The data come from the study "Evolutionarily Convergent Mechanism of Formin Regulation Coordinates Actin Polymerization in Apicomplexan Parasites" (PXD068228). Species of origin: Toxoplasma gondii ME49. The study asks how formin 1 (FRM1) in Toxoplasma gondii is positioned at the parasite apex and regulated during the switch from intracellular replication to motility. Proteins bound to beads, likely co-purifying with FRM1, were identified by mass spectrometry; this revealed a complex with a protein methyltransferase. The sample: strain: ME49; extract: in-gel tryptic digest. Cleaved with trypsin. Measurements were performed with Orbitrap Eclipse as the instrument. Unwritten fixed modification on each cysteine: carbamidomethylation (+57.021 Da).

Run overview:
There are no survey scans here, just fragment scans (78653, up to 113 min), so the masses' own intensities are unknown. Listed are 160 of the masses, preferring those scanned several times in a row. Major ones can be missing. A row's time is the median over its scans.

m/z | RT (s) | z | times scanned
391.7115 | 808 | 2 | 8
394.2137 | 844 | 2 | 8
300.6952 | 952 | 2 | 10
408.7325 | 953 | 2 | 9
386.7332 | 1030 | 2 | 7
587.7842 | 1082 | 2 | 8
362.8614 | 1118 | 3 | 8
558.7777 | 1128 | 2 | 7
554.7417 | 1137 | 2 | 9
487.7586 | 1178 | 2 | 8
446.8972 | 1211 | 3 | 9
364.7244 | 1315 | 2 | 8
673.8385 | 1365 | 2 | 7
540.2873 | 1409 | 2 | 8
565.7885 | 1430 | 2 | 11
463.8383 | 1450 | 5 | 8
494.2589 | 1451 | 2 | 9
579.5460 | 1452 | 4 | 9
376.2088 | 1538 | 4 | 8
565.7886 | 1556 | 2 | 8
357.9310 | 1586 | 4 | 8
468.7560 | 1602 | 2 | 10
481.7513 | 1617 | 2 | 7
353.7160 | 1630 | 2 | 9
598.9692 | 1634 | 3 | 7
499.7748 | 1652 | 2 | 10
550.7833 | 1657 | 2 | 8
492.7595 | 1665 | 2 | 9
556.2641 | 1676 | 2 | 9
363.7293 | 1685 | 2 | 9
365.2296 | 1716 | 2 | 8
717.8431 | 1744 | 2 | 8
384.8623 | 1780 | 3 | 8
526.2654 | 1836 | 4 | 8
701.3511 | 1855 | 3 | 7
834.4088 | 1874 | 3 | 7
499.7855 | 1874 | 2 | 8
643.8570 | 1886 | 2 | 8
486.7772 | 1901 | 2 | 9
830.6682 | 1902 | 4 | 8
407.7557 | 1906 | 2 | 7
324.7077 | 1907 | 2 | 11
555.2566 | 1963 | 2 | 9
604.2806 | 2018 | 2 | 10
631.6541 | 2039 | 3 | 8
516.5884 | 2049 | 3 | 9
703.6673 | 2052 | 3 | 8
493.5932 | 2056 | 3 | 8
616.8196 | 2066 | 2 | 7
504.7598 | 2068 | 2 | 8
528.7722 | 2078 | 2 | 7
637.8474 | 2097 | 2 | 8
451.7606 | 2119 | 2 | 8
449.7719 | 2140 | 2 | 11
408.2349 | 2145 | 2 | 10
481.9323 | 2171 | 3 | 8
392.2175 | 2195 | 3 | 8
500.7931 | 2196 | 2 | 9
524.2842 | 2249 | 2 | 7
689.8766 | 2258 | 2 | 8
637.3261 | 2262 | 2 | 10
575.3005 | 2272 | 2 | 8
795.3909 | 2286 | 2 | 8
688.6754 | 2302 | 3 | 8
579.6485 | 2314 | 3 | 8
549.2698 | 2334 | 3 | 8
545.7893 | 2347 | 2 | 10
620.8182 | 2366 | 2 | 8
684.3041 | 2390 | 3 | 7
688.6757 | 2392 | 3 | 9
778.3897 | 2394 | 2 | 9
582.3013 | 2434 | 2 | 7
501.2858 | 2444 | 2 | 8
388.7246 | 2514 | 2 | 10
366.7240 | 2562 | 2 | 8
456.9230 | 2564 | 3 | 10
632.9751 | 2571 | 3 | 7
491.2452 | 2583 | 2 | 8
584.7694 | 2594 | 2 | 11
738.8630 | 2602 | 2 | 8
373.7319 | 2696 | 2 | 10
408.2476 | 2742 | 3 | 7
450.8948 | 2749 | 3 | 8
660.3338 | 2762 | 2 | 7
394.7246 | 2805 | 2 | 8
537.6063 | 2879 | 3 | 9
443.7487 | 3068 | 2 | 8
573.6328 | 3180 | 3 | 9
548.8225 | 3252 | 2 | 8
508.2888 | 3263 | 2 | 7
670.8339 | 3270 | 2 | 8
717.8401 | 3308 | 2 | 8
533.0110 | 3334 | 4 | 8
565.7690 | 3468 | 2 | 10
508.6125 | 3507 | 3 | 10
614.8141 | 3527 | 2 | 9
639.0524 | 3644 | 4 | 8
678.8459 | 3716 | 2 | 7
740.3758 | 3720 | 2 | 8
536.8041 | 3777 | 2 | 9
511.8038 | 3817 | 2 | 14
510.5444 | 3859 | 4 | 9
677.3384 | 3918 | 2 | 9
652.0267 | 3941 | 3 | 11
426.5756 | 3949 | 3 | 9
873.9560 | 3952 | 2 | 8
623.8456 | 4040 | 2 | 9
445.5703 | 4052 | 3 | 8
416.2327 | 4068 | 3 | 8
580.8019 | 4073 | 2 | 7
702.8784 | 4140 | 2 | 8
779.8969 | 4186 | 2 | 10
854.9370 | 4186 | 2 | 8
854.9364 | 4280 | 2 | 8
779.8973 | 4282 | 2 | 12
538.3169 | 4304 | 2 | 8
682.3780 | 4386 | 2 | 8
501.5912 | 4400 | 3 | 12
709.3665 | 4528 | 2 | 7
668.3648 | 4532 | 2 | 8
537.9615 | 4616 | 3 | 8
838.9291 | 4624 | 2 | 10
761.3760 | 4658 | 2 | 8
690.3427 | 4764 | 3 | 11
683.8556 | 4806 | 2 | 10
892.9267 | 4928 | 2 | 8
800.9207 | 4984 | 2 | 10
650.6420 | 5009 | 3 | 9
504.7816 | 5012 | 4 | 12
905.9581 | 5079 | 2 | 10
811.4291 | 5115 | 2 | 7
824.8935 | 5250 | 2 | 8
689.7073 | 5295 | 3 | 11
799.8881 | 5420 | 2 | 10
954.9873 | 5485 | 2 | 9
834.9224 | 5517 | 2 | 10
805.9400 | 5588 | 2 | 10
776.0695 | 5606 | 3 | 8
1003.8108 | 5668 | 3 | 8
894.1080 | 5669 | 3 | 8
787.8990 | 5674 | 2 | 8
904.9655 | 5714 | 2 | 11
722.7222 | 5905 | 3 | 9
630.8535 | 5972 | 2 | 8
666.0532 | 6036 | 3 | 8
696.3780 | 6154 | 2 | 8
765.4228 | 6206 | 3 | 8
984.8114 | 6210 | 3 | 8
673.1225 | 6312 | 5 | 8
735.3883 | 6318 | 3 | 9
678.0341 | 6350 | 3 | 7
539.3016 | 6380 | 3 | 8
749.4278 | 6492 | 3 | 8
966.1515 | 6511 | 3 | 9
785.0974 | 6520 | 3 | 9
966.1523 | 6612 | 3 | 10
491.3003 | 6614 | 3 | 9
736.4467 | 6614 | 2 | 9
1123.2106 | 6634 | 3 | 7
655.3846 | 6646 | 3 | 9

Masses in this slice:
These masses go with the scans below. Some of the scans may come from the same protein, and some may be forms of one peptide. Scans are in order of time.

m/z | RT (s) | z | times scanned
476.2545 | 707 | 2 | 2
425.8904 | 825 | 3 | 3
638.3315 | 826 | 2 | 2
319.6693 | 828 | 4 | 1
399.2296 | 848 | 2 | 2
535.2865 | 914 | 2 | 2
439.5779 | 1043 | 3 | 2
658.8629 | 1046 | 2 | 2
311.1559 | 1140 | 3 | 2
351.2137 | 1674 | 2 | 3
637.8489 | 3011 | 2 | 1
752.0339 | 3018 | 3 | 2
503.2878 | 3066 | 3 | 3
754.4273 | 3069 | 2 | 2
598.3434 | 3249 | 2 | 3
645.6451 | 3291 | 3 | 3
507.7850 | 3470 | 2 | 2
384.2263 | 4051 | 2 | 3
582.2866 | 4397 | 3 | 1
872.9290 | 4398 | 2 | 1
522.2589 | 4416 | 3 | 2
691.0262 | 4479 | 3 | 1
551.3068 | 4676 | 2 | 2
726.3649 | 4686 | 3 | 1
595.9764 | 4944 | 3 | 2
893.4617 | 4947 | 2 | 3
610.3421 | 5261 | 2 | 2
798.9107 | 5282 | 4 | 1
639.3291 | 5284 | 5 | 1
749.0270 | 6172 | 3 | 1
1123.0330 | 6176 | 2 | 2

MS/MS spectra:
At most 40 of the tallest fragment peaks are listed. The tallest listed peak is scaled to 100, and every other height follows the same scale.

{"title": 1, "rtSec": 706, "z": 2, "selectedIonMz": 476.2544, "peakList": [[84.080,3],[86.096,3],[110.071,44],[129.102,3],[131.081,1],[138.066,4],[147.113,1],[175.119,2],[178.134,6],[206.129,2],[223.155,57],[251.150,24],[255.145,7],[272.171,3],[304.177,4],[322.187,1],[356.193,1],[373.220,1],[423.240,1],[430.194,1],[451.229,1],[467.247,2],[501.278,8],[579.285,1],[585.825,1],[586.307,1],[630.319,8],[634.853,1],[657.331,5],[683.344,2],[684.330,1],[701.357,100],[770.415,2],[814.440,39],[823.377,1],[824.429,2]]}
Explained peaks: 175.12: y1 +R, 272.17: y2 +P, 373.22: y3 +T, 501.28: y4 +Q, 630.32: y5 +E, 701.36: y6 +A, 814.44: y7 +I, 251.15: b2 +HI, 322.19: b3 +A, 451.23: b4 +E, 579.29: b5 +Q, 255.15: y2-NH3, 356.19: y3-NH3, 683.34: y6-H2O, 684.33: y6-NH3, 304.18: b3-H2O, 223.16: a2, 467.25: precursor-H2O++, 430.19: AEQT internal, 86.10: Imm-L/I, 110.07: Imm-H
Suggested sequence: HIAEQTPR (0.99)
Protein: Lectin family protein (TGME49_258950, S8F149)

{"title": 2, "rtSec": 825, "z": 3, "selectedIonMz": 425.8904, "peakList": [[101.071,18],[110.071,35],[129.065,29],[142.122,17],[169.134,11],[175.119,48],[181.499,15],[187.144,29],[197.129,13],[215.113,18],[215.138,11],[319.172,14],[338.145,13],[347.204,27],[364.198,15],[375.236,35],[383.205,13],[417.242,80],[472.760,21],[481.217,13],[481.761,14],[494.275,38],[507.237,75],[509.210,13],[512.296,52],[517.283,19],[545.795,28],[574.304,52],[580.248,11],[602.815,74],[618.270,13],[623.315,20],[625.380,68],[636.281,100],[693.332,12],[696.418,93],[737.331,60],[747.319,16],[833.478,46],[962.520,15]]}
Explained peaks: 175.12: y1 +R, 375.24: y3 +TV, 512.30: y4 +H, 625.38: y5 +L, 696.42: y6 +A, 833.48: y7 +H, 417.24: y7++, 962.52: y8 +E, 481.76: y8++, 517.28: y9++ +A, 545.80: y10++ +G, 364.20: y10+++, 574.30: y11++ +G, 383.21: y11+++, 602.82: y12++ +G, 129.07: b2 +AG, 580.25: b7, 472.76: y8-H2O++, 101.07: a2, 338.15: AEH internal, 110.07: Imm-H
Suggested sequence: AGGGAEHALHTVR (0.99)
Protein: Lectin family protein (TGME49_258950, S8F149)

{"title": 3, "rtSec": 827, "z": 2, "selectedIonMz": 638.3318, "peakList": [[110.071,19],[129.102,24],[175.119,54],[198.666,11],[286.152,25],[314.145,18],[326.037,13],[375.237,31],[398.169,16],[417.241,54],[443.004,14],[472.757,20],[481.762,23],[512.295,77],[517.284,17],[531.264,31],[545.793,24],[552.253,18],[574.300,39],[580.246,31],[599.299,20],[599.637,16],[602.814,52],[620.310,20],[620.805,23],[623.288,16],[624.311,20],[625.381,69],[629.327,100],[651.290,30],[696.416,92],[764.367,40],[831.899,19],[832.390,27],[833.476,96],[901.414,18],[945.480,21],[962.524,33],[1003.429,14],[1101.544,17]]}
Same neutral mass as scan 2, in a different charge state and at about the same time. Recurring here: that scan's y7, y7++, y8, y8++, y9++, y10++, y11++ and y12++.
Explained peaks: 175.12: y1 +R, 375.24: y3 +TV, 512.30: y4 +H, 625.38: y5 +L, 696.42: y6 +A, 833.48: y7 +H, 417.24: y7++, 962.52: y8 +E, 481.76: y8++, 517.28: y9++ +A, 545.79: y10++ +G, 574.30: y11++ +G, 602.81: y12++ +G, 314.15: b5, 580.25: b7 +EH, 651.29: b8 +A, 764.37: b9 +L, 901.41: b10 +H, 1101.54: b12 +TV, 945.48: y8-NH3, 472.76: y8-H2O++, 286.15: a5, 552.25: a7, 623.29: a8, 629.33: precursor-H2O++, 110.07: Imm-H
Suggested sequence: AGGGAEHALHTVR (0.99)
Protein: Lectin family protein (TGME49_258950, S8F149)

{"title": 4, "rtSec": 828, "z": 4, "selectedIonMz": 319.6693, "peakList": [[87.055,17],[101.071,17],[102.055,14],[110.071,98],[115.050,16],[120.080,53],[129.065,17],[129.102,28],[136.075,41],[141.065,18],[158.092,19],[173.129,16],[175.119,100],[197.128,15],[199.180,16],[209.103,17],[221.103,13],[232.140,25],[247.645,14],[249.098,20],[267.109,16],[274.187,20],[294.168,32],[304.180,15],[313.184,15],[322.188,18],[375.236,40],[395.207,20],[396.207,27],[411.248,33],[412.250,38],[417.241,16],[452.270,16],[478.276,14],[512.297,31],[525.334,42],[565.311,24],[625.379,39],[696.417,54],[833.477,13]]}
The same neutral mass as scan 3, at another charge and at about the same time. Recurring here: that scan's y1, y3, y4, y5, y6, y7 and y7++.
Explained peaks: 175.12: y1 +R, 274.19: y2 +V, 375.24: y3 +T, 512.30: y4 +H, 625.38: y5 +L, 696.42: y6 +A, 833.48: y7 +H, 417.24: y7++, 129.07: b2 +AG, 247.65: y4-H2O++, 101.07: a2, 158.09: a3, 87.06: GG-CO internal, 115.05: GG internal, 209.10: HA internal, 249.10: EH-H2O internal, 267.11: EH internal, 322.19: HAL internal, 102.06: Imm-E, 110.07: Imm-H
Suggested sequence: AGGGAEHALHTVR (0.99)
Protein: Lectin family protein (TGME49_258950, S8F149)

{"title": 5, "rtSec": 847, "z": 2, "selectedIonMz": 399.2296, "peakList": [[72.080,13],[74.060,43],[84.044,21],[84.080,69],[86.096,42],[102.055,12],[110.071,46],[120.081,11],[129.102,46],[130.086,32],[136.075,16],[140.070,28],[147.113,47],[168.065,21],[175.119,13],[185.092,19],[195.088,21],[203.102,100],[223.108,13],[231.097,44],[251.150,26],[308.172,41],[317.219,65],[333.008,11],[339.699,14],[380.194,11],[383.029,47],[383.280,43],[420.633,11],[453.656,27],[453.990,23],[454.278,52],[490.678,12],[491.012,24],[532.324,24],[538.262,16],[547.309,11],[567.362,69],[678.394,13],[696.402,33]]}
Explained peaks: 147.11: y1 +K, 317.22: y3 +GL, 454.28: y4 +H, 567.36: y5 +L, 696.40: y6 +E, 231.10: b2 +TE, 538.26: b5 +LHG, 129.10: y1-H2O, 130.09: y1-NH3, 678.39: y6-H2O, 339.70: y6-H2O++, 74.06: a1, 203.10: a2, 195.09: HG internal, 251.15: LH internal, 308.17: LHG internal, 380.19: ELH internal, 84.04: Imm-E-H2O, 84.08: Imm-K-NH3, 86.10: Imm-L/I, 102.06: Imm-E, 110.07: Imm-H
Suggested sequence: TELHGLK (0.99)
Protein: Lectin family protein (TGME49_258950, S8F149)

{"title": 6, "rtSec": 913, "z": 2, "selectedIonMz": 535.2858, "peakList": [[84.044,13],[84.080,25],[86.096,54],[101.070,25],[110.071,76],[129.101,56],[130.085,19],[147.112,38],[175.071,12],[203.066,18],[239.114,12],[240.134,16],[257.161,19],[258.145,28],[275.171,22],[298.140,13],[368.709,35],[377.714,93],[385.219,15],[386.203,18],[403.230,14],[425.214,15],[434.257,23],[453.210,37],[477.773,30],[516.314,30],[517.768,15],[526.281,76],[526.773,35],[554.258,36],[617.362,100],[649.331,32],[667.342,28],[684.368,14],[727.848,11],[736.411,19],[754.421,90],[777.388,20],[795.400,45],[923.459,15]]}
Explained peaks: 147.11: y1 +K, 275.17: y2 +Q, 403.23: y3 +Q, 516.31: y4 +L, 617.36: y5 +T, 754.42: y6 +H, 377.71: y6++, 434.26: y7++ +L, 477.77: y8++ +S, 203.07: b2 +DS, 453.21: b4 +LH, 554.26: b5 +T, 667.34: b6 +L, 795.40: b7 +Q, 923.46: b8 +Q, 129.10: y1-H2O, 130.09: y1-NH3, 257.16: y2-H2O, 258.15: y2-NH3, 385.22: y3-H2O, 386.20: y3-NH3, 736.41: y6-H2O, 368.71: y6-H2O++, 298.14: b3-H2O, 649.33: b6-H2O, 777.39: b7-H2O, 175.07: a2, 425.21: a4, 526.28: precursor-H2O++, 526.77: precursor-NH3++, 239.11: HT internal, 84.04: Imm-Q-NH3, 84.08: Imm-K-NH3, 86.10: Imm-L/I, 101.07: Imm-Q, 110.07: Imm-H
Suggested sequence: DSLHTLQQK (0.99)
Protein: Lectin family protein (TGME49_258950, S8F149)

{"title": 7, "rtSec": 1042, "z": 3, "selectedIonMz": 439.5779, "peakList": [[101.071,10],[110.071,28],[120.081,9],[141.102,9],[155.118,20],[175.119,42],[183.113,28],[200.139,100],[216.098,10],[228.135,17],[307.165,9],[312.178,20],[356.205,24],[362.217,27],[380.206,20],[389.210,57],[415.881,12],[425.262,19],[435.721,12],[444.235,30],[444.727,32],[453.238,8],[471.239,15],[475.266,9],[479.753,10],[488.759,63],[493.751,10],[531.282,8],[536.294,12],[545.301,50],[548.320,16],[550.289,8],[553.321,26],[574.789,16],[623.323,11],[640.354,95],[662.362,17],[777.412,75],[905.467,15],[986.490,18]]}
Explained peaks: 175.12: y1 +R, 312.18: y2 +H, 425.26: y3 +I, 553.32: y4 +Q, 640.35: y5 +S, 777.41: y6 +H, 389.21: y6++, 905.47: y7 +Q, 453.24: y7++, 488.76: y8++ +A, 545.30: y9++ +L, 228.14: b2 +NL, 536.29: y4-NH3, 623.32: y5-NH3, 380.21: y6-H2O++, 444.24: y7-H2O++, 444.73: y7-NH3++, 479.75: y8-H2O++, 200.14: a2, 216.10: SQ internal, 101.07: Imm-Q, 110.07: Imm-H
Suggested sequence: NLLAQHSQIHR (0.99)
Protein: Lectin family protein (TGME49_258950, S8F149)

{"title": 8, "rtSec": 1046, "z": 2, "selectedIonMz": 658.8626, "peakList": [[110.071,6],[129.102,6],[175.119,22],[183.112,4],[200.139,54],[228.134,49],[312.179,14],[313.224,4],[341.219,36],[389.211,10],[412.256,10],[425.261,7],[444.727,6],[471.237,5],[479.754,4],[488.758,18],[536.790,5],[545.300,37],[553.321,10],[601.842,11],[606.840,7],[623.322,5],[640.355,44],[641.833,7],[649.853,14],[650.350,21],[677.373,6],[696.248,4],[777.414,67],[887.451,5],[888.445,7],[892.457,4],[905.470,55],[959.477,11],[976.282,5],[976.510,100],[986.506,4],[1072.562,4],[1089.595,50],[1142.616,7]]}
Same neutral mass as scan 7, in a different charge state and at about the same time. Recurring here: that scan's y3, y4, y5, y6, y6++, y7, y8++ and y9++.
Explained peaks: 175.12: y1 +R, 312.18: y2 +H, 425.26: y3 +I, 553.32: y4 +Q, 640.36: y5 +S, 777.41: y6 +H, 389.21: y6++, 905.47: y7 +Q, 976.51: y8 +A, 488.76: y8++, 1089.60: y9 +L, 545.30: y9++, 601.84: y10++ +L, 228.13: b2 +NL, 341.22: b3 +L, 412.26: b4 +A, 677.37: b6 +QH, 892.46: b8 +SQ, 1142.62: b10 +IH, 623.32: y5-NH3, 887.45: y7-H2O, 888.45: y7-NH3, 444.73: y7-NH3++, 959.48: y8-NH3, 479.75: y8-H2O++, 1072.56: y9-NH3, 536.79: y9-NH3++, 200.14: a2, 313.22: a3, 649.85: precursor-H2O++, 650.35: precursor-NH3++, 110.07: Imm-H
Suggested sequence: NLLAQHSQIHR (0.99)
Protein: Lectin family protein (TGME49_258950, S8F149)

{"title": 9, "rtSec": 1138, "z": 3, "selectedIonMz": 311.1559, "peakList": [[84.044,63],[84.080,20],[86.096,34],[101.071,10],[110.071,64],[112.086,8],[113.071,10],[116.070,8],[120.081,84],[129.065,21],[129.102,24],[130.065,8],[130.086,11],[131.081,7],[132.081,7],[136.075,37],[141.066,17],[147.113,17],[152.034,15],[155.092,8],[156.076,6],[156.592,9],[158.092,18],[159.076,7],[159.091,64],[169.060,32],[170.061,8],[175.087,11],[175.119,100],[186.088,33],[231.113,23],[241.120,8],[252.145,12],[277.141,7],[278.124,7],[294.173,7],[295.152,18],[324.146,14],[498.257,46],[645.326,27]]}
Explained peaks: 175.12: y1 +R, 156.59: y2++ +H, 498.26: y3 +W, 645.33: y4 +F, 159.08: b2 +TG, 158.09: y1-NH3, 295.15: y2-NH3, 241.12: y3-NH3++, 141.07: b2-H2O, 131.08: a2, 186.09: GQ internal, 324.15: WH internal, 84.04: Imm-Q-NH3, 101.07: Imm-Q, 110.07: Imm-H, 112.09: Imm-R-NH3, 120.08: Imm-F, 159.09: Imm-W
Suggested sequence: TGQFWHR (0.98)
Protein: Lectin family protein (TGME49_258950, S8F149)

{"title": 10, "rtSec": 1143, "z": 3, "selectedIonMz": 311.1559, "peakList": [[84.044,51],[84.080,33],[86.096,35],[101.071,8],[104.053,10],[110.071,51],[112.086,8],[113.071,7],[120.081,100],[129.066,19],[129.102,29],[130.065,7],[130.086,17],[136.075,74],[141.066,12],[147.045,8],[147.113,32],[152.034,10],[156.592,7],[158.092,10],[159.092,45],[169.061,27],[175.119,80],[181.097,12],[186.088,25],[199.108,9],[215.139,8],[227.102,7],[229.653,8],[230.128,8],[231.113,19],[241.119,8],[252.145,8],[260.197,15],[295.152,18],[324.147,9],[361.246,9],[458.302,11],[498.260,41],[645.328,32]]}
The same precursor as scan 9 and at about the same time. Shared peaks include that scan's y1, y2++, y3 and y4.
Explained peaks: 175.12: y1 +R, 156.59: y2++ +H, 498.26: y3 +W, 645.33: y4 +F, 158.09: y1-NH3, 295.15: y2-NH3, 241.12: y3-NH3++, 141.07: b2-H2O, 186.09: GQ internal, 324.15: WH internal, 84.04: Imm-Q-NH3, 101.07: Imm-Q, 110.07: Imm-H, 112.09: Imm-R-NH3, 120.08: Imm-F, 159.09: Imm-W
Suggested sequence: TGQFWHR (0.99)
Protein: Lectin family protein (TGME49_258950, S8F149)

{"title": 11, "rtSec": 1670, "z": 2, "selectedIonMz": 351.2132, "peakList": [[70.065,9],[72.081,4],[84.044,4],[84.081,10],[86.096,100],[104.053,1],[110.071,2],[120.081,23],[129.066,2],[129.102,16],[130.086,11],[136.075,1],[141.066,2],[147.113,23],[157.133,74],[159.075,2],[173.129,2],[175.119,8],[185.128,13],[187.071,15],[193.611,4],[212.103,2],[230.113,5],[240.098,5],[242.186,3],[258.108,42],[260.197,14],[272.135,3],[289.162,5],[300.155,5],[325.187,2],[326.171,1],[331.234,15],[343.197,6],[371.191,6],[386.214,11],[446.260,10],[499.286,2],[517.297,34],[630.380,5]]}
Explained peaks: 147.11: y1 +K, 260.20: y2 +L, 331.23: y3 +A, 446.26: y4 +D, 517.30: y5 +A, 630.38: y6 +L, 185.13: b2 +AL, 371.19: b4 +AD, 129.10: y1-H2O, 130.09: y1-NH3, 242.19: y2-H2O, 499.29: y5-H2O, 157.13: a2, 343.20: a4, 159.08: AD-CO internal, 187.07: AD internal, 258.11: ADA internal, 300.16: LAD internal, 84.08: Imm-K-NH3, 86.10: Imm-L/I
Suggested sequence: ALADALK (0.99)
Protein: Lectin family protein (TGME49_258950, S8F149)

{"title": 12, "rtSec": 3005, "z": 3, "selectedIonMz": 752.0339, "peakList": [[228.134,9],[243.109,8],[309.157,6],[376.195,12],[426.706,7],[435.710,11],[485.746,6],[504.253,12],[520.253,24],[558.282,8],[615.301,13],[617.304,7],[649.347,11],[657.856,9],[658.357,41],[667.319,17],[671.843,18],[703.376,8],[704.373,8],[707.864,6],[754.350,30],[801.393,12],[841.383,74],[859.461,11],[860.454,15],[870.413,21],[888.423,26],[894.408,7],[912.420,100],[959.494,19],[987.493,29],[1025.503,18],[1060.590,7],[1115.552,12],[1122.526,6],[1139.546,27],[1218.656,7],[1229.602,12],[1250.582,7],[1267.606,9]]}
Explained peaks: 376.20: y4, 504.25: y5 +Q, 667.32: y6 +Y, 754.35: y7 +S, 841.38: y8 +S, 912.42: y9 +A, 1025.50: y10 +L, 1139.55: y11 +N, 1267.61: y12 +Q, 520.25: b4, 617.30: b5 +P, 309.16: b5++, 801.39: b7 +PS, 888.42: b8 +S, 987.49: b9 +V, 1115.55: b10 +Q, 558.28: b10++, 1229.60: b11 +N, 615.30: b11++, 671.84: b12++ +L, 894.41: y9-H2O, 1122.53: y11-NH3, 1250.58: y12-NH3, 870.41: b8-H2O, 435.71: b8-H2O++, 959.49: a9, 228.13: VQ internal, 243.11: QN internal
Suggested sequence: YREAPPSSVQNLASSYQSGGR (0.99)
Protein: Lectin family protein (TGME49_258950, S8F149)

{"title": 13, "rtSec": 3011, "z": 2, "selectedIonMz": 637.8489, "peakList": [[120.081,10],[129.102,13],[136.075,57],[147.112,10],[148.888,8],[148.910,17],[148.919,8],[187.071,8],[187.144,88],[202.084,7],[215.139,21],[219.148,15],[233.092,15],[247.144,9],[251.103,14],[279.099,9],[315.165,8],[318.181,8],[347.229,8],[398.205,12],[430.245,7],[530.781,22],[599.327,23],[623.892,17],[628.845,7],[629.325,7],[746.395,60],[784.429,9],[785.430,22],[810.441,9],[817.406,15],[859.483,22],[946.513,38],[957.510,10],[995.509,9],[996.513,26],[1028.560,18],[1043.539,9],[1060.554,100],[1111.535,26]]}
Explained peaks: 599.33: y5, 746.40: y6 +F, 859.48: y7 +L, 430.25: y7++, 946.51: y8 +S, 1060.55: y9 +N, 530.78: y9++, 215.14: b2 +TI, 398.21: b4-H2O, 187.14: a2, 628.85: precursor-H2O++, 202.08: NS internal, 315.17: INS internal, 120.08: Imm-F
Suggested sequence: TINSLFSHVTR (0.99)
Protein: Lectin family protein (TGME49_258950, S8F149)

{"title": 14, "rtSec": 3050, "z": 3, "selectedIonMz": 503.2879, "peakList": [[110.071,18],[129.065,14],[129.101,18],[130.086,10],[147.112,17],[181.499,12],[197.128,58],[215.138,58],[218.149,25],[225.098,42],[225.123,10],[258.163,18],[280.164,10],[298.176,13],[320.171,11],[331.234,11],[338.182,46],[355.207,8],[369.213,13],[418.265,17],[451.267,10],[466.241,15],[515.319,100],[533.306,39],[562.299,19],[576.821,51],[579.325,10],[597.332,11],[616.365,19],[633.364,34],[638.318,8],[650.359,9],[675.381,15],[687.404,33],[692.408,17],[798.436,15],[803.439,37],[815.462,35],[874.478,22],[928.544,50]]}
Explained peaks: 147.11: y1 +K, 218.15: y2 +A, 331.23: y3 +L, 418.27: y4 +S, 515.32: y5 +P, 258.16: y5++, 616.37: y6 +T, 687.40: y7 +A, 815.46: y8 +Q, 928.54: y9 +L, 533.31: y10++ +H, 576.82: y11++ +S, 633.36: y12++ +I, 129.10: y1-H2O, 130.09: y1-NH3, 798.44: y8-NH3, 225.12: b2-H2O, 562.30: b5-H2O, 675.38: b6-H2O, 803.44: b7-H2O, 874.48: b8-H2O, 215.14: a2, 225.10: SH internal, 280.16: PSL-H2O internal, 298.18: PSL internal, 320.17: ISH-H2O internal, 338.18: ISH internal, 369.21: PSLA internal, 451.27: IISH internal, 466.24: SHLQ internal, 110.07: Imm-H
Suggested sequence: EIISHLQATPSLAK (0.99)
Protein: Lectin family protein (TGME49_258950, S8F149)

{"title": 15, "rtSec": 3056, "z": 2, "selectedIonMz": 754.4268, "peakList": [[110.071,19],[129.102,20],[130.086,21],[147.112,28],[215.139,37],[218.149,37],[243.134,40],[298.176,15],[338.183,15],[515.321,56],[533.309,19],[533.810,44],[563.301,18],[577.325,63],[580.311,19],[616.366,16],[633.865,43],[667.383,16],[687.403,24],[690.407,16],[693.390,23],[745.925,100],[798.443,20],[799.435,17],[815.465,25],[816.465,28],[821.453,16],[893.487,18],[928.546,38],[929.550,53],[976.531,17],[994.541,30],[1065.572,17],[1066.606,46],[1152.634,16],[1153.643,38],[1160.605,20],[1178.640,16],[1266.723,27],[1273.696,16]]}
The same neutral mass as scan 14, at another charge and at about the same time. The peaks in common include scan 14's y1, y2, y5, y6, y7, y8, y9 and y10++.
Explained peaks: 147.11: y1 +K, 218.15: y2 +A, 515.32: y5 +PSL, 616.37: y6 +T, 687.40: y7 +A, 815.47: y8 +Q, 928.55: y9 +L, 533.31: y10++ +H, 1152.63: y11 +S, 243.13: b2 +EI, 580.31: b5 +ISH, 693.39: b6 +L, 821.45: b7 +Q, 129.10: y1-H2O, 130.09: y1-NH3, 798.44: y8-NH3, 1160.61: b11-NH3, 215.14: a2, 298.18: PSL internal, 338.18: ISH internal, 110.07: Imm-H
Suggested sequence: EIISHLQATPSLAK (0.99)
Protein: Lectin family protein (TGME49_258950, S8F149)

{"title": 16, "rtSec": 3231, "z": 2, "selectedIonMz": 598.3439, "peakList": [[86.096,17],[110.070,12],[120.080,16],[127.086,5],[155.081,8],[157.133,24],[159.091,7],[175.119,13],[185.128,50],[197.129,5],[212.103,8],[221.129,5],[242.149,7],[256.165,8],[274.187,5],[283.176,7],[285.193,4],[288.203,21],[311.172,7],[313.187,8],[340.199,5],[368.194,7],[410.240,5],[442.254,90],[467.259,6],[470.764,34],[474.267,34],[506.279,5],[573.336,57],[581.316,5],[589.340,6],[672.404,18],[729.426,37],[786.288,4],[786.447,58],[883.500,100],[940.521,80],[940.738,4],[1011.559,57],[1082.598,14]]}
Explained peaks: 175.12: y1 +R, 288.20: y2 +I, 474.27: y4 +GE, 573.34: y5 +V, 672.40: y6 +V, 729.43: y7 +G, 786.45: y8 +G, 883.50: y9 +P, 442.25: y9++, 940.52: y10 +G, 470.76: y10++, 1011.56: y11 +A, 506.28: y11++, 1082.60: y12 +A, 185.13: b2 +LA, 256.17: b3 +A, 313.19: b4 +G, 410.24: b5 +P, 467.26: b6 +G, 157.13: a2, 285.19: a4, 589.34: precursor-H2O++, 127.09: GP-CO internal, 155.08: GP internal, 212.10: GPG internal, 311.17: PGGV internal, 86.10: Imm-L/I
Suggested sequence: LAAGPGGVVGEIR (0.99)
Protein: Lectin family protein (TGME49_258950, S8F149)

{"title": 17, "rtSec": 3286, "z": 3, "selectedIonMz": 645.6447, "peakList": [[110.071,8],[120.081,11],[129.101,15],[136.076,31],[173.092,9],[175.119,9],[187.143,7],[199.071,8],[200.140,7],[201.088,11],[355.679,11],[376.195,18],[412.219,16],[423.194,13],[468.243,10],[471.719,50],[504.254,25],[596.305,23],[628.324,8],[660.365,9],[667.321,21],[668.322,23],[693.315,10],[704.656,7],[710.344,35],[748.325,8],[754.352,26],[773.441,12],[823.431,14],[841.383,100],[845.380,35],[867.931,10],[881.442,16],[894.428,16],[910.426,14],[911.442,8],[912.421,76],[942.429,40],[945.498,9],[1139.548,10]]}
Compared with scan 12, the neutral mass is about 319.17 Da lighter. The peaks in common include that scan's y4, y5, y6, y7, y8, y9 and y11. Shifted by that mass: that scan's b4 to 201.09 (b2 here), b9 to 668.32 (b7 here), b11 to 910.43 (b9 here).
Explained peaks: 175.12: y1 +R, 376.20: y4 +SGG, 504.25: y5 +Q, 667.32: y6 +Y, 754.35: y7 +S, 841.38: y8 +S, 912.42: y9 +A, 1139.55: y11 +NL, 867.93: y17++, 201.09: b2 +EA, 668.32: b7, 910.43: b9 +QN, 173.09: a2, 468.24: PPSSV internal, 596.31: PPSSVQ internal, 136.08: Imm-Y
Suggested sequence: EAPPSSVQNLASSYQSGGR (0.99)
Protein: Lectin family protein (TGME49_258950, S8F149)

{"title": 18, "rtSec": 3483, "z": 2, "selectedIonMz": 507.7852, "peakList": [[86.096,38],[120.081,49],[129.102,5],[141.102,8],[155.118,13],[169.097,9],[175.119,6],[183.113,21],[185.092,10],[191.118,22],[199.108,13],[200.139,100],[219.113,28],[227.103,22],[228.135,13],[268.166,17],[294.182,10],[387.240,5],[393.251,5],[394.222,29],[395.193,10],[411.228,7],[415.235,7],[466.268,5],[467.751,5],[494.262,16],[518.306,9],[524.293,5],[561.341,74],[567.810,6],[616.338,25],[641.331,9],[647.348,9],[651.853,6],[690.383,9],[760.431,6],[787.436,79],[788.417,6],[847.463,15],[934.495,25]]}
Explained peaks: 294.18: y2 +FK, 393.25: y3 +V, 561.34: y5 +PA, 690.38: y6 +E, 787.44: y7 +P, 394.22: y7++, 228.14: b2 +NL, 129.10: y1-H2O, 200.14: a2, 141.10: PA-CO internal, 169.10: PA internal, 199.11: PE-CO internal, 227.10: PE internal, 268.17: PAV internal, 395.19: PEPA internal, 415.24: PAVF internal, 494.26: PEPAV internal, 641.33: PEPAVF internal, 86.10: Imm-L/I, 120.08: Imm-F
Suggested sequence: NLPEPAVFK (0.99)
Protein: Lectin family protein (TGME49_258950, S8F149)
Likely also present: FAAPSLSSLESQKR (3+), giving 175.12: y1, 219.11: b2, 518.31: y4, 647.35: y5, 760.43: y6, 847.46: y7, 934.50: y8

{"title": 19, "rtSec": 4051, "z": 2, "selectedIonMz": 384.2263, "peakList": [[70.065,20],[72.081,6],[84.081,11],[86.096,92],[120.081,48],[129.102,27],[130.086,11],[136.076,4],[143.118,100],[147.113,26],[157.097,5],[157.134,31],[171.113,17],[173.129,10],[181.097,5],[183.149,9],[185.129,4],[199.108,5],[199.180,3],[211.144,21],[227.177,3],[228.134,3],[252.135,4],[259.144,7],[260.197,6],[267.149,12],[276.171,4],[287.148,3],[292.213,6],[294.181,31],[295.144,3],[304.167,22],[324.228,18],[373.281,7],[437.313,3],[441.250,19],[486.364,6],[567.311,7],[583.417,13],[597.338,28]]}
Explained peaks: 147.11: y1 +K, 294.18: y2 +F, 441.25: y3 +F, 597.34: y5 +GV, 171.11: b2 +GL, 228.13: b3 +G, 129.10: y1-H2O, 130.09: y1-NH3, 276.17: y2-H2O, 143.12: a2, 157.10: GV internal, 267.15: FF-CO internal, 295.14: FF internal, 304.17: GVF internal, 72.08: Imm-V, 84.08: Imm-K-NH3, 86.10: Imm-L/I, 120.08: Imm-F
Suggested sequence: GLGVFFK (0.99)
Protein: Lectin family protein (TGME49_258950, S8F149)

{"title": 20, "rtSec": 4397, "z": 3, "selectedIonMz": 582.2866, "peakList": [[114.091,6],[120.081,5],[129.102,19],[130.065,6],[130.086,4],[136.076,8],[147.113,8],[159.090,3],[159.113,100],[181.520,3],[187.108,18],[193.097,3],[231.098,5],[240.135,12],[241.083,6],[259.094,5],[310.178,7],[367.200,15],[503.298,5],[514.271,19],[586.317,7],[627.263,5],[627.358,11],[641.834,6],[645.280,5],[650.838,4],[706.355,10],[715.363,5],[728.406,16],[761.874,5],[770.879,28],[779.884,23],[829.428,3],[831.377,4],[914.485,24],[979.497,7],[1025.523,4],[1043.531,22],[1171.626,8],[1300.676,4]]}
Explained peaks: 147.11: y1 +K, 310.18: y2 +Y, 367.20: y3 +G, 514.27: y4 +F, 627.36: y5 +L, 728.41: y6 +T, 914.49: y7 +W, 1043.53: y8 +E, 1171.63: y9 +K, 586.32: y9++, 1300.68: y10 +E, 650.84: y10++, 715.36: y11++ +E, 779.88: y12++ +E, 829.43: y13++ +V, 187.11: b2 +SV, 831.38: b7, 129.10: y1-H2O, 130.09: y1-NH3, 1025.52: y8-H2O, 641.83: y10-H2O++, 706.36: y11-H2O++, 770.88: y12-H2O++, 159.11: a2, 231.10: EE-CO internal, 241.08: EE-H2O internal, 259.09: EE internal, 120.08: Imm-F, 136.08: Imm-Y, 159.09: Imm-W
Suggested sequence: SVEEEKEWTLFGYK (0.99)
Protein: Lectin family protein (TGME49_258950, S8F149)

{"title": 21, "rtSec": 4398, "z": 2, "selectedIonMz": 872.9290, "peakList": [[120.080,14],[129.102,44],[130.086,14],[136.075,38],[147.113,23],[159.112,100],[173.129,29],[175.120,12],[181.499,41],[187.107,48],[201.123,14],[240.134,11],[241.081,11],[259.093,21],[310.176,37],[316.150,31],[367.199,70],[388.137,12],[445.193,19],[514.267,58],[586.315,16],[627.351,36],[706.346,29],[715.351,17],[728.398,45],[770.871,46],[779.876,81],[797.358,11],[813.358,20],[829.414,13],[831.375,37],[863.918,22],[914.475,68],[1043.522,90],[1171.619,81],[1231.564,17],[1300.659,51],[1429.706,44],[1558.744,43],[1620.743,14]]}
Same neutral mass as scan 20, in a different charge state and at about the same time. Recurring here: scan 20's y7, y8, y9, y9++, y10, y11++, y12++ and y13++.
Explained peaks: 147.11: y1 +K, 310.18: y2 +Y, 367.20: y3 +G, 514.27: y4 +F, 627.35: y5 +L, 728.40: y6 +T, 914.48: y7 +W, 1043.52: y8 +E, 1171.62: y9 +K, 586.32: y9++, 1300.66: y10 +E, 1429.71: y11 +E, 715.35: y11++, 1558.74: y12 +E, 779.88: y12++, 829.41: y13++ +V, 187.11: b2 +SV, 316.15: b3 +E, 445.19: b4 +E, 831.38: b7 +EKE, 129.10: y1-H2O, 130.09: y1-NH3, 706.35: y11-H2O++, 770.87: y12-H2O++, 813.36: b7-H2O, 159.11: a2, 863.92: precursor-H2O++, 241.08: EE-H2O internal, 259.09: EE internal, 388.14: EEE internal, 120.08: Imm-F, 136.08: Imm-Y
Suggested sequence: SVEEEKEWTLFGYK (0.99)
Protein: Lectin family protein (TGME49_258950, S8F149)

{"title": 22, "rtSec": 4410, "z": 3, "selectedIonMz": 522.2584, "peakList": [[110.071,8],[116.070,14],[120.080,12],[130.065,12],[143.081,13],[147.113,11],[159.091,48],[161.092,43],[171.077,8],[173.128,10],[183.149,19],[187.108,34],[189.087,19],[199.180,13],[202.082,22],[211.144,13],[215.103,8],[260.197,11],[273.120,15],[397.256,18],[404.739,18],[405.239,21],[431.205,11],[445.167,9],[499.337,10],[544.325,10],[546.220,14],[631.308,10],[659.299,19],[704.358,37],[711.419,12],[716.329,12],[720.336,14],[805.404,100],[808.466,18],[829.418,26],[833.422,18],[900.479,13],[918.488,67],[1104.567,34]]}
Explained peaks: 147.11: y1 +K, 260.20: y2 +L, 397.26: y3 +H, 544.33: y4 +F, 704.36: y5 +C, 805.40: y6 +T, 918.49: y7 +L, 1104.57: y8 +W, 189.09: b2 +TS, 900.48: y7-H2O, 171.08: b2-H2O, 161.09: a2, 202.08: SGG internal, 273.12: SGGA internal, 445.17: CFH internal, 110.07: Imm-H, 120.08: Imm-F, 159.09: Imm-W
Suggested sequence: TSSGGAWLTCFHLK (0.99)
Protein: Lectin family protein (TGME49_258950, S8F149)

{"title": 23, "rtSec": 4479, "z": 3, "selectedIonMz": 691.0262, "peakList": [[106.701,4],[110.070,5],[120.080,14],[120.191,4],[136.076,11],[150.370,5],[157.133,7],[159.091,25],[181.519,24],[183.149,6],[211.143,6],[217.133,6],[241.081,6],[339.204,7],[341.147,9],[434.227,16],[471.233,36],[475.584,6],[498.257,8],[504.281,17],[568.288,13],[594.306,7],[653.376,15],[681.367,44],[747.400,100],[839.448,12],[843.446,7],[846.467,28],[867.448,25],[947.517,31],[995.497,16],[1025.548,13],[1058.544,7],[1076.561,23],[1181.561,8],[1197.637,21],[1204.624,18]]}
Explained peaks: 504.28: y4, 747.40: y7 +GSV, 846.47: y8 +V, 947.52: y9 +T, 1076.56: y10 +E, 1204.62: y11 +Q, 471.23: b4, 568.29: b5 +P, 681.37: b6 +L, 867.45: b7 +W, 434.23: b7++, 995.50: b8 +Q, 498.26: b8++, 1058.54: y10-H2O, 594.31: y11-NH3++, 653.38: a6, 839.45: a7, 183.15: PL-CO internal, 211.14: PL internal, 339.20: QPL internal, 159.09: Imm-W
Suggested sequence: ERGQPLWQETVGSVELSR (0.99)
Protein: Lectin family protein (TGME49_258950, S8F149)

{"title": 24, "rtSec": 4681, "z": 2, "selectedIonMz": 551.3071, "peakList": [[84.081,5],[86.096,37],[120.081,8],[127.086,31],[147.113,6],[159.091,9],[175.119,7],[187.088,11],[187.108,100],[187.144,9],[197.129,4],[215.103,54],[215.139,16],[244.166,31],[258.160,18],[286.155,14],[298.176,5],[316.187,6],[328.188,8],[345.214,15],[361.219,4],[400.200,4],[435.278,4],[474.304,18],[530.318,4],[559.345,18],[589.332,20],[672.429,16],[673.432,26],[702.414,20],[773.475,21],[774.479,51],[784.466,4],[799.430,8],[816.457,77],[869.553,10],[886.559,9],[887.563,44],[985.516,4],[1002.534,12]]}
Explained peaks: 175.12: y1 +R, 361.22: y3 +SV, 474.30: y4 +L, 589.33: y5 +D, 702.41: y6 +L, 816.46: y7 +N, 1002.53: y8 +W, 286.16: b2 +VW, 400.20: b3 +N, 799.43: y7-NH3, 985.52: y8-NH3, 258.16: a2, 86.10: Imm-L/I, 159.09: Imm-W
Suggested sequence: VWNLDLSVR (0.99)
Protein: Lectin family protein (TGME49_258950, S8F149)

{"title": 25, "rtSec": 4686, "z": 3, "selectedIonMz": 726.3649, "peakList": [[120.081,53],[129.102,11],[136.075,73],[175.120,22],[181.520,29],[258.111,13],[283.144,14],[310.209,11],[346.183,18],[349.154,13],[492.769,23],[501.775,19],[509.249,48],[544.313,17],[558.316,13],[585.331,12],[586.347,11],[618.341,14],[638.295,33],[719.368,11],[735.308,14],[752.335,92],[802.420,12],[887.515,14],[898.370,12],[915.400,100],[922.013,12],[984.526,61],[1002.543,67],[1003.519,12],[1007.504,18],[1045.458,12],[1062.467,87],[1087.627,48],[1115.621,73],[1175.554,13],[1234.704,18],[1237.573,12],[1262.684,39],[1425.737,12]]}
Explained peaks: 175.12: y1 +R, 346.18: y3 +GN, 509.25: y4 +Y, 638.30: y5 +E, 752.34: y6 +N, 915.40: y7 +Y, 1062.47: y8 +F, 1175.55: y9 +I, 1007.50: y17++, 349.15: b3 +YGQ, 618.34: b5 +LR, 802.42: b7 +PS, 1002.54: b9 +IS, 501.78: b9++, 1115.62: b10 +I, 558.32: b10++, 1262.68: b11 +F, 1425.74: b12 +Y, 735.31: y6-NH3, 898.37: y7-NH3, 984.53: b9-H2O, 492.77: b9-H2O++, 1087.63: a10, 1234.70: a11, 120.08: Imm-F, 136.08: Imm-Y
Suggested sequence: YGQLRPSISIFYNEYGNR (0.99)
Protein: Lectin family protein (TGME49_258950, S8F149)

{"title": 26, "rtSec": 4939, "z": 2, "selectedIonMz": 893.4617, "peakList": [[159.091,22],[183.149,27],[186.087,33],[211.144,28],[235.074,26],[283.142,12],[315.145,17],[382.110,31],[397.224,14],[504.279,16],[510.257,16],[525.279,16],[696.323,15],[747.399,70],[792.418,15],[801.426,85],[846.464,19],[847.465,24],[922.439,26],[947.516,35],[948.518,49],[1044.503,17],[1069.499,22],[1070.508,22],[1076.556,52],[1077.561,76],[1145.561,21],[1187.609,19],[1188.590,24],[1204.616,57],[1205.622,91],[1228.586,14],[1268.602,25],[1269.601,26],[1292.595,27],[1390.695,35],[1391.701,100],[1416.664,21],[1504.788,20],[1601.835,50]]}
Compared with scan 23, the neutral mass is about 285.15 Da lighter. Recurring here: that scan's y4, y7, y8, y9, y10 and y11. Shifted by that mass: that scan's b4 to 186.09 (b2 here), b5 to 283.14 (b3 here).
Explained peaks: 504.28: y4, 747.40: y7 +GSV, 846.46: y8 +V, 947.52: y9 +T, 1076.56: y10 +E, 1204.62: y11 +Q, 1390.70: y12 +W, 186.09: b2 +GQ, 283.14: b3 +P, 922.44: b8-H2O, 397.22: PLW internal, 525.28: QPLW internal, 159.09: Imm-W
Suggested sequence: GQPLWQETVGSVELSR (0.99)
Protein: Lectin family protein (TGME49_258950, S8F149)

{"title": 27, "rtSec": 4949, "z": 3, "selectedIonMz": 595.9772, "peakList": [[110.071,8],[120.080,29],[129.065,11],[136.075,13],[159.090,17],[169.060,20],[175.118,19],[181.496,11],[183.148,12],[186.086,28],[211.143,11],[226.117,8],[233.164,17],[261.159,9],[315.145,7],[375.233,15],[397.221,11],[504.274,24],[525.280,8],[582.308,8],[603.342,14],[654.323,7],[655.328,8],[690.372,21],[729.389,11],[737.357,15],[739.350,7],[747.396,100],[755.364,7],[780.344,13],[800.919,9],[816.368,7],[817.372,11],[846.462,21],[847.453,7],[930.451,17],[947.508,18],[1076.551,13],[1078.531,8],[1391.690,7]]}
The same neutral mass as scan 26, at another charge and at about the same time. The peaks in common include scan 26's b2, y4, y7, y8, y9 and y10.
Explained peaks: 175.12: y1 +R, 375.23: y3 +LS, 504.27: y4 +E, 603.34: y5 +V, 690.37: y6 +S, 747.40: y7 +G, 846.46: y8 +V, 947.51: y9 +T, 1076.55: y10 +E, 800.92: y14++, 186.09: b2 +GQ, 729.39: y7-H2O, 169.06: b2-NH3, 1078.53: b10-H2O, 183.15: PL-CO internal, 211.14: PL internal, 226.12: QP internal, 315.15: WQ internal, 397.22: PLW internal, 525.28: QPLW internal, 654.32: PLWQE internal, 755.36: PLWQET internal, 159.09: Imm-W
Suggested sequence: GQPLWQETVGSVELSR (0.99)
Protein: Lectin family protein (TGME49_258950, S8F149)

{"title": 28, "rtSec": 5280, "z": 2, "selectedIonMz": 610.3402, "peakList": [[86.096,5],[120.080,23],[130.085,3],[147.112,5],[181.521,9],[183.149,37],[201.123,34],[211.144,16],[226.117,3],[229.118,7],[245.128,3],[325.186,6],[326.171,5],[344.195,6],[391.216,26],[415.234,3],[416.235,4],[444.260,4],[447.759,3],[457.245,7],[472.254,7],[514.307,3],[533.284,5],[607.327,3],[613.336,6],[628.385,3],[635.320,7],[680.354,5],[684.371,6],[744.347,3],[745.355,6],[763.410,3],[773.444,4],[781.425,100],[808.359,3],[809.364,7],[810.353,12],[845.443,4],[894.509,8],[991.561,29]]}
Explained peaks: 147.11: y1 +K, 457.25: y3 +FY, 613.34: y5 +GV, 684.37: y6 +A, 781.43: y7 +P, 391.22: y7++, 894.51: y8 +L, 447.76: y8++, 991.56: y9 +P, 229.12: b2 +DI, 326.17: b3 +P, 130.09: y1-NH3, 201.12: a2, 183.15: IP-CO internal, 211.14: IP internal, 226.12: PAG internal, 325.19: PAGV internal, 472.25: PAGVF internal, 635.32: PAGVFY internal, 86.10: Imm-L/I, 120.08: Imm-F
Suggested sequence: DIPLPAGVFYK (0.99)
Protein: Lectin family protein (TGME49_258950, S8F149)

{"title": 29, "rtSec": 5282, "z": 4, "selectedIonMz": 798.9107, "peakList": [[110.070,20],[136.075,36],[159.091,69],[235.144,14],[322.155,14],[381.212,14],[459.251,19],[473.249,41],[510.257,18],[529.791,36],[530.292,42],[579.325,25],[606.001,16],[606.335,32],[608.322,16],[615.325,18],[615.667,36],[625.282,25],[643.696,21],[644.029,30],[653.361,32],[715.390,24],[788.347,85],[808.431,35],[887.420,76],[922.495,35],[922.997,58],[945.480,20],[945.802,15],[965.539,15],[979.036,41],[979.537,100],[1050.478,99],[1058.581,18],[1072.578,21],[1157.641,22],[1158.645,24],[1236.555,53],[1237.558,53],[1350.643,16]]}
Explained peaks: 381.21: y3 +YAK, 510.26: y4 +E, 625.28: y5 +D, 788.35: y6 +Y, 887.42: y7 +V, 1050.48: y8 +Y, 1236.56: y9 +W, 608.32: b6, 808.43: b8 +VT, 473.25: b9++ +H, 1058.58: b10 +L, 529.79: b10++, 1157.64: b11 +V, 579.33: b11++, 922.50: b18++, 979.04: b19++ +L, 110.07: Imm-H, 136.08: Imm-Y, 159.09: Imm-W, 530.29: b10++ M+1, 923.00: b18++ M+1, 1158.65: b11 M+1, 1237.56: y9 M+1
Suggested sequence: APRPGEVTHLVGKPEGFALWYVYDEYAK (0.90)
Protein: Lectin family protein (TGME49_258950, S8F149)

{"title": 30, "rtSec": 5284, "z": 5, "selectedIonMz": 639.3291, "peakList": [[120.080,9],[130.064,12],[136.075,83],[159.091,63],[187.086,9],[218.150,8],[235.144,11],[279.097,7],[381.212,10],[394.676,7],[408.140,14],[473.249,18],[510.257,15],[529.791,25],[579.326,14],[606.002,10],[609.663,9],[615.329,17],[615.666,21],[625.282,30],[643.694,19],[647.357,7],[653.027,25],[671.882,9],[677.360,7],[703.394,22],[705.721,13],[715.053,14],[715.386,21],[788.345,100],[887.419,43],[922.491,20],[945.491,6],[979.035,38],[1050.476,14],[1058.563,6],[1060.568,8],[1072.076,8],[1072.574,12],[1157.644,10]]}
Same neutral mass as scan 29, in a different charge state and at about the same time. Recurring here: scan 29's b18++, b19++, y3, y4, y5, y6, y7 and y8.
Explained peaks: 218.15: y2 +AK, 381.21: y3 +Y, 510.26: y4 +E, 625.28: y5 +D, 788.35: y6 +Y, 394.68: y6++, 887.42: y7 +V, 1050.48: y8 +Y, 945.49: b9, 473.25: b9++, 1058.56: b10 +L, 529.79: b10++, 1157.64: b11 +V, 579.33: b11++, 671.88: b13++ +GK, 922.49: b18++, 615.33: b18+++, 979.04: b19++ +L, 653.03: b19+++, 1072.08: b20++ +W, 715.05: b20+++, 279.10: YD internal, 408.14: YDE internal, 120.08: Imm-F, 136.08: Imm-Y, 159.09: Imm-W, 615.67: b18+++ M+1, 715.39: b20+++ M+1, 1072.57: b20++ M+1
Suggested sequence: APRPGEVTHLVGKPEGFALWYVYDEYAK (0.90)
Protein: Lectin family protein (TGME49_258950, S8F149)

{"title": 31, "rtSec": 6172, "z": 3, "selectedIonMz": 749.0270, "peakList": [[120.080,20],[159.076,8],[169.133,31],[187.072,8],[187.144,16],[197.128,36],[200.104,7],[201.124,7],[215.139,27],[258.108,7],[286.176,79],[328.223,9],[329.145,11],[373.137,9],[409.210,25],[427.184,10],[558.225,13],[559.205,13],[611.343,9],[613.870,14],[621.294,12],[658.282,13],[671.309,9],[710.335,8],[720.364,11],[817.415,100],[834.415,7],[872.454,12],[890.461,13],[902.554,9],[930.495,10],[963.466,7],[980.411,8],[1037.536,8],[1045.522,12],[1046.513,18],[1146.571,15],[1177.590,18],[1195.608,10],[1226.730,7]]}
Explained peaks: 621.29: y5, 720.36: y6 +V, 817.42: y7 +P, 409.21: y7++, 930.50: y8 +I, 1045.52: y9 +D, 1146.57: y10 +T, 187.07: b2 +GE, 559.21: b6, 963.47: y18-H2O++, 159.08: a2, 258.11: DAA internal, 329.15: AQE internal, 373.14: DDAA internal, 427.18: PVDD internal, 558.23: PVDDM internal, 671.31: PVDDML internal
Suggested sequence: GEDDAAVAQELTDIPVDDMLK (0.90)
Protein: Lectin family protein (TGME49_258950, S8F149)

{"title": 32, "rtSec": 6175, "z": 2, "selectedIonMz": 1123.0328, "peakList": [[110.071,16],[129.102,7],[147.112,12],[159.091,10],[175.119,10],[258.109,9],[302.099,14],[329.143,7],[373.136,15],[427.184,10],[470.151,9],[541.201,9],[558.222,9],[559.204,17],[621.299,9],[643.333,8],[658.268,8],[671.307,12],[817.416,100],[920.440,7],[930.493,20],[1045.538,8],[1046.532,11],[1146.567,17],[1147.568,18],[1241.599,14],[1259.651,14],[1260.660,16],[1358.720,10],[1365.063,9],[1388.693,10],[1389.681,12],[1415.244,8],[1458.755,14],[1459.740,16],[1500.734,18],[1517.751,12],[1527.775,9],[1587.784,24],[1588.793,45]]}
Same neutral mass as scan 31, in a different charge state and at about the same time. Recurring here: scan 31's b6, y5, y7, y8, y9 and y10.
Explained peaks: 147.11: y1 +K, 621.30: y5, 817.42: y7 +PV, 930.49: y8 +I, 1045.54: y9 +D, 1146.57: y10 +T, 1259.65: y11 +L, 1388.69: y12 +E, 1587.78: y14 +AQ, 302.10: b3 +GED, 559.20: b6 +DAA, 658.27: b7 +V, 129.10: y1-H2O, 470.15: b5-H2O, 258.11: QE internal, 329.14: AQE internal, 373.14: DDAA internal, 427.18: PVDD internal, 558.22: PVDDM internal, 671.31: PVDDML internal, 1147.57: y10 M+1, 1260.66: y11 M+1
Suggested sequence: GEDDAAVAQELTDIPVDDMLK (0.98)
Protein: Lectin family protein (TGME49_258950, S8F149)

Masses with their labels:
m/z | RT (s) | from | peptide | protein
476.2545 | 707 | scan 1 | HIAEQTPR | Lectin family protein (S8F149)
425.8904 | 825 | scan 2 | AGGGAEHALHTVR | Lectin family protein (S8F149)
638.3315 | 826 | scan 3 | AGGGAEHALHTVR | Lectin family protein (S8F149)
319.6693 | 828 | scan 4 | AGGGAEHALHTVR | Lectin family protein (S8F149)
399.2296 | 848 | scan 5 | TELHGLK | Lectin family protein (S8F149)
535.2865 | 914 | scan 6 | DSLHTLQQK | Lectin family protein (S8F149)
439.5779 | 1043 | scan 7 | NLLAQHSQIHR | Lectin family protein (S8F149)
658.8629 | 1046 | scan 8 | NLLAQHSQIHR | Lectin family protein (S8F149)
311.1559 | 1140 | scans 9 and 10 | TGQFWHR | Lectin family protein (S8F149)
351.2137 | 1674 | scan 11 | ALADALK | Lectin family protein (S8F149)
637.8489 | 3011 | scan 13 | TINSLFSHVTR | Lectin family protein (S8F149)
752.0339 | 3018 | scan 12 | YREAPPSSVQNLASSYQSGGR | Lectin family protein (S8F149)
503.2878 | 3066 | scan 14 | EIISHLQATPSLAK | Lectin family protein (S8F149)
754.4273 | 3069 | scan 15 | EIISHLQATPSLAK | Lectin family protein (S8F149)
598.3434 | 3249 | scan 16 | LAAGPGGVVGEIR | Lectin family protein (S8F149)
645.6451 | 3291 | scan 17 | EAPPSSVQNLASSYQSGGR | Lectin family protein (S8F149)
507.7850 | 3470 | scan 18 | NLPEPAVFK | Lectin family protein (S8F149)
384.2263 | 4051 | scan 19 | GLGVFFK | Lectin family protein (S8F149)
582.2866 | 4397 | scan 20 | SVEEEKEWTLFGYK | Lectin family protein (S8F149)
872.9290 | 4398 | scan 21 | SVEEEKEWTLFGYK | Lectin family protein (S8F149)
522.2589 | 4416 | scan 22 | TSSGGAWLTCFHLK | Lectin family protein (S8F149)
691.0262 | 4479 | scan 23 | ERGQPLWQETVGSVELSR | Lectin family protein (S8F149)
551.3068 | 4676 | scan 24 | VWNLDLSVR | Lectin family protein (S8F149)
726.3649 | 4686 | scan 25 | YGQLRPSISIFYNEYGNR | Lectin family protein (S8F149)
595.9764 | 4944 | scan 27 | GQPLWQETVGSVELSR | Lectin family protein (S8F149)
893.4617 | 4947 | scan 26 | GQPLWQETVGSVELSR | Lectin family protein (S8F149)
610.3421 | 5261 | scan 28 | DIPLPAGVFYK | Lectin family protein (S8F149)
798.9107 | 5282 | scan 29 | APRPGEVTHLVGKPEGFALWYVYDEYAK | Lectin family protein (S8F149)
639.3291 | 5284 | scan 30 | APRPGEVTHLVGKPEGFALWYVYDEYAK | Lectin family protein (S8F149)
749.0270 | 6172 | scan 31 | GEDDAAVAQELTDIPVDDMLK | Lectin family protein (S8F149)
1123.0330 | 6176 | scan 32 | GEDDAAVAQELTDIPVDDMLK | Lectin family protein (S8F149)

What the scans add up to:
- Scans 1, 2, 3, 4, 5, 6, 7, 8, 9, 10, 11, 12, 13, 14, 15, 16, 17, 18, 19, 20, 21, 22, 23, 24, 25, 26, 27, 28, 29, 30, 31 and 32: 23 peptides of Lectin family protein (TGME49_258950, S8F149). These scans cover residues 86-106, 155-172, 211-217, 248-275, 280-293, 298-304, 309-326, 333-343, 346-381, 429-458, 468-474, 483-490, 497-507, 518-531 and 538-577 of its 646 residues.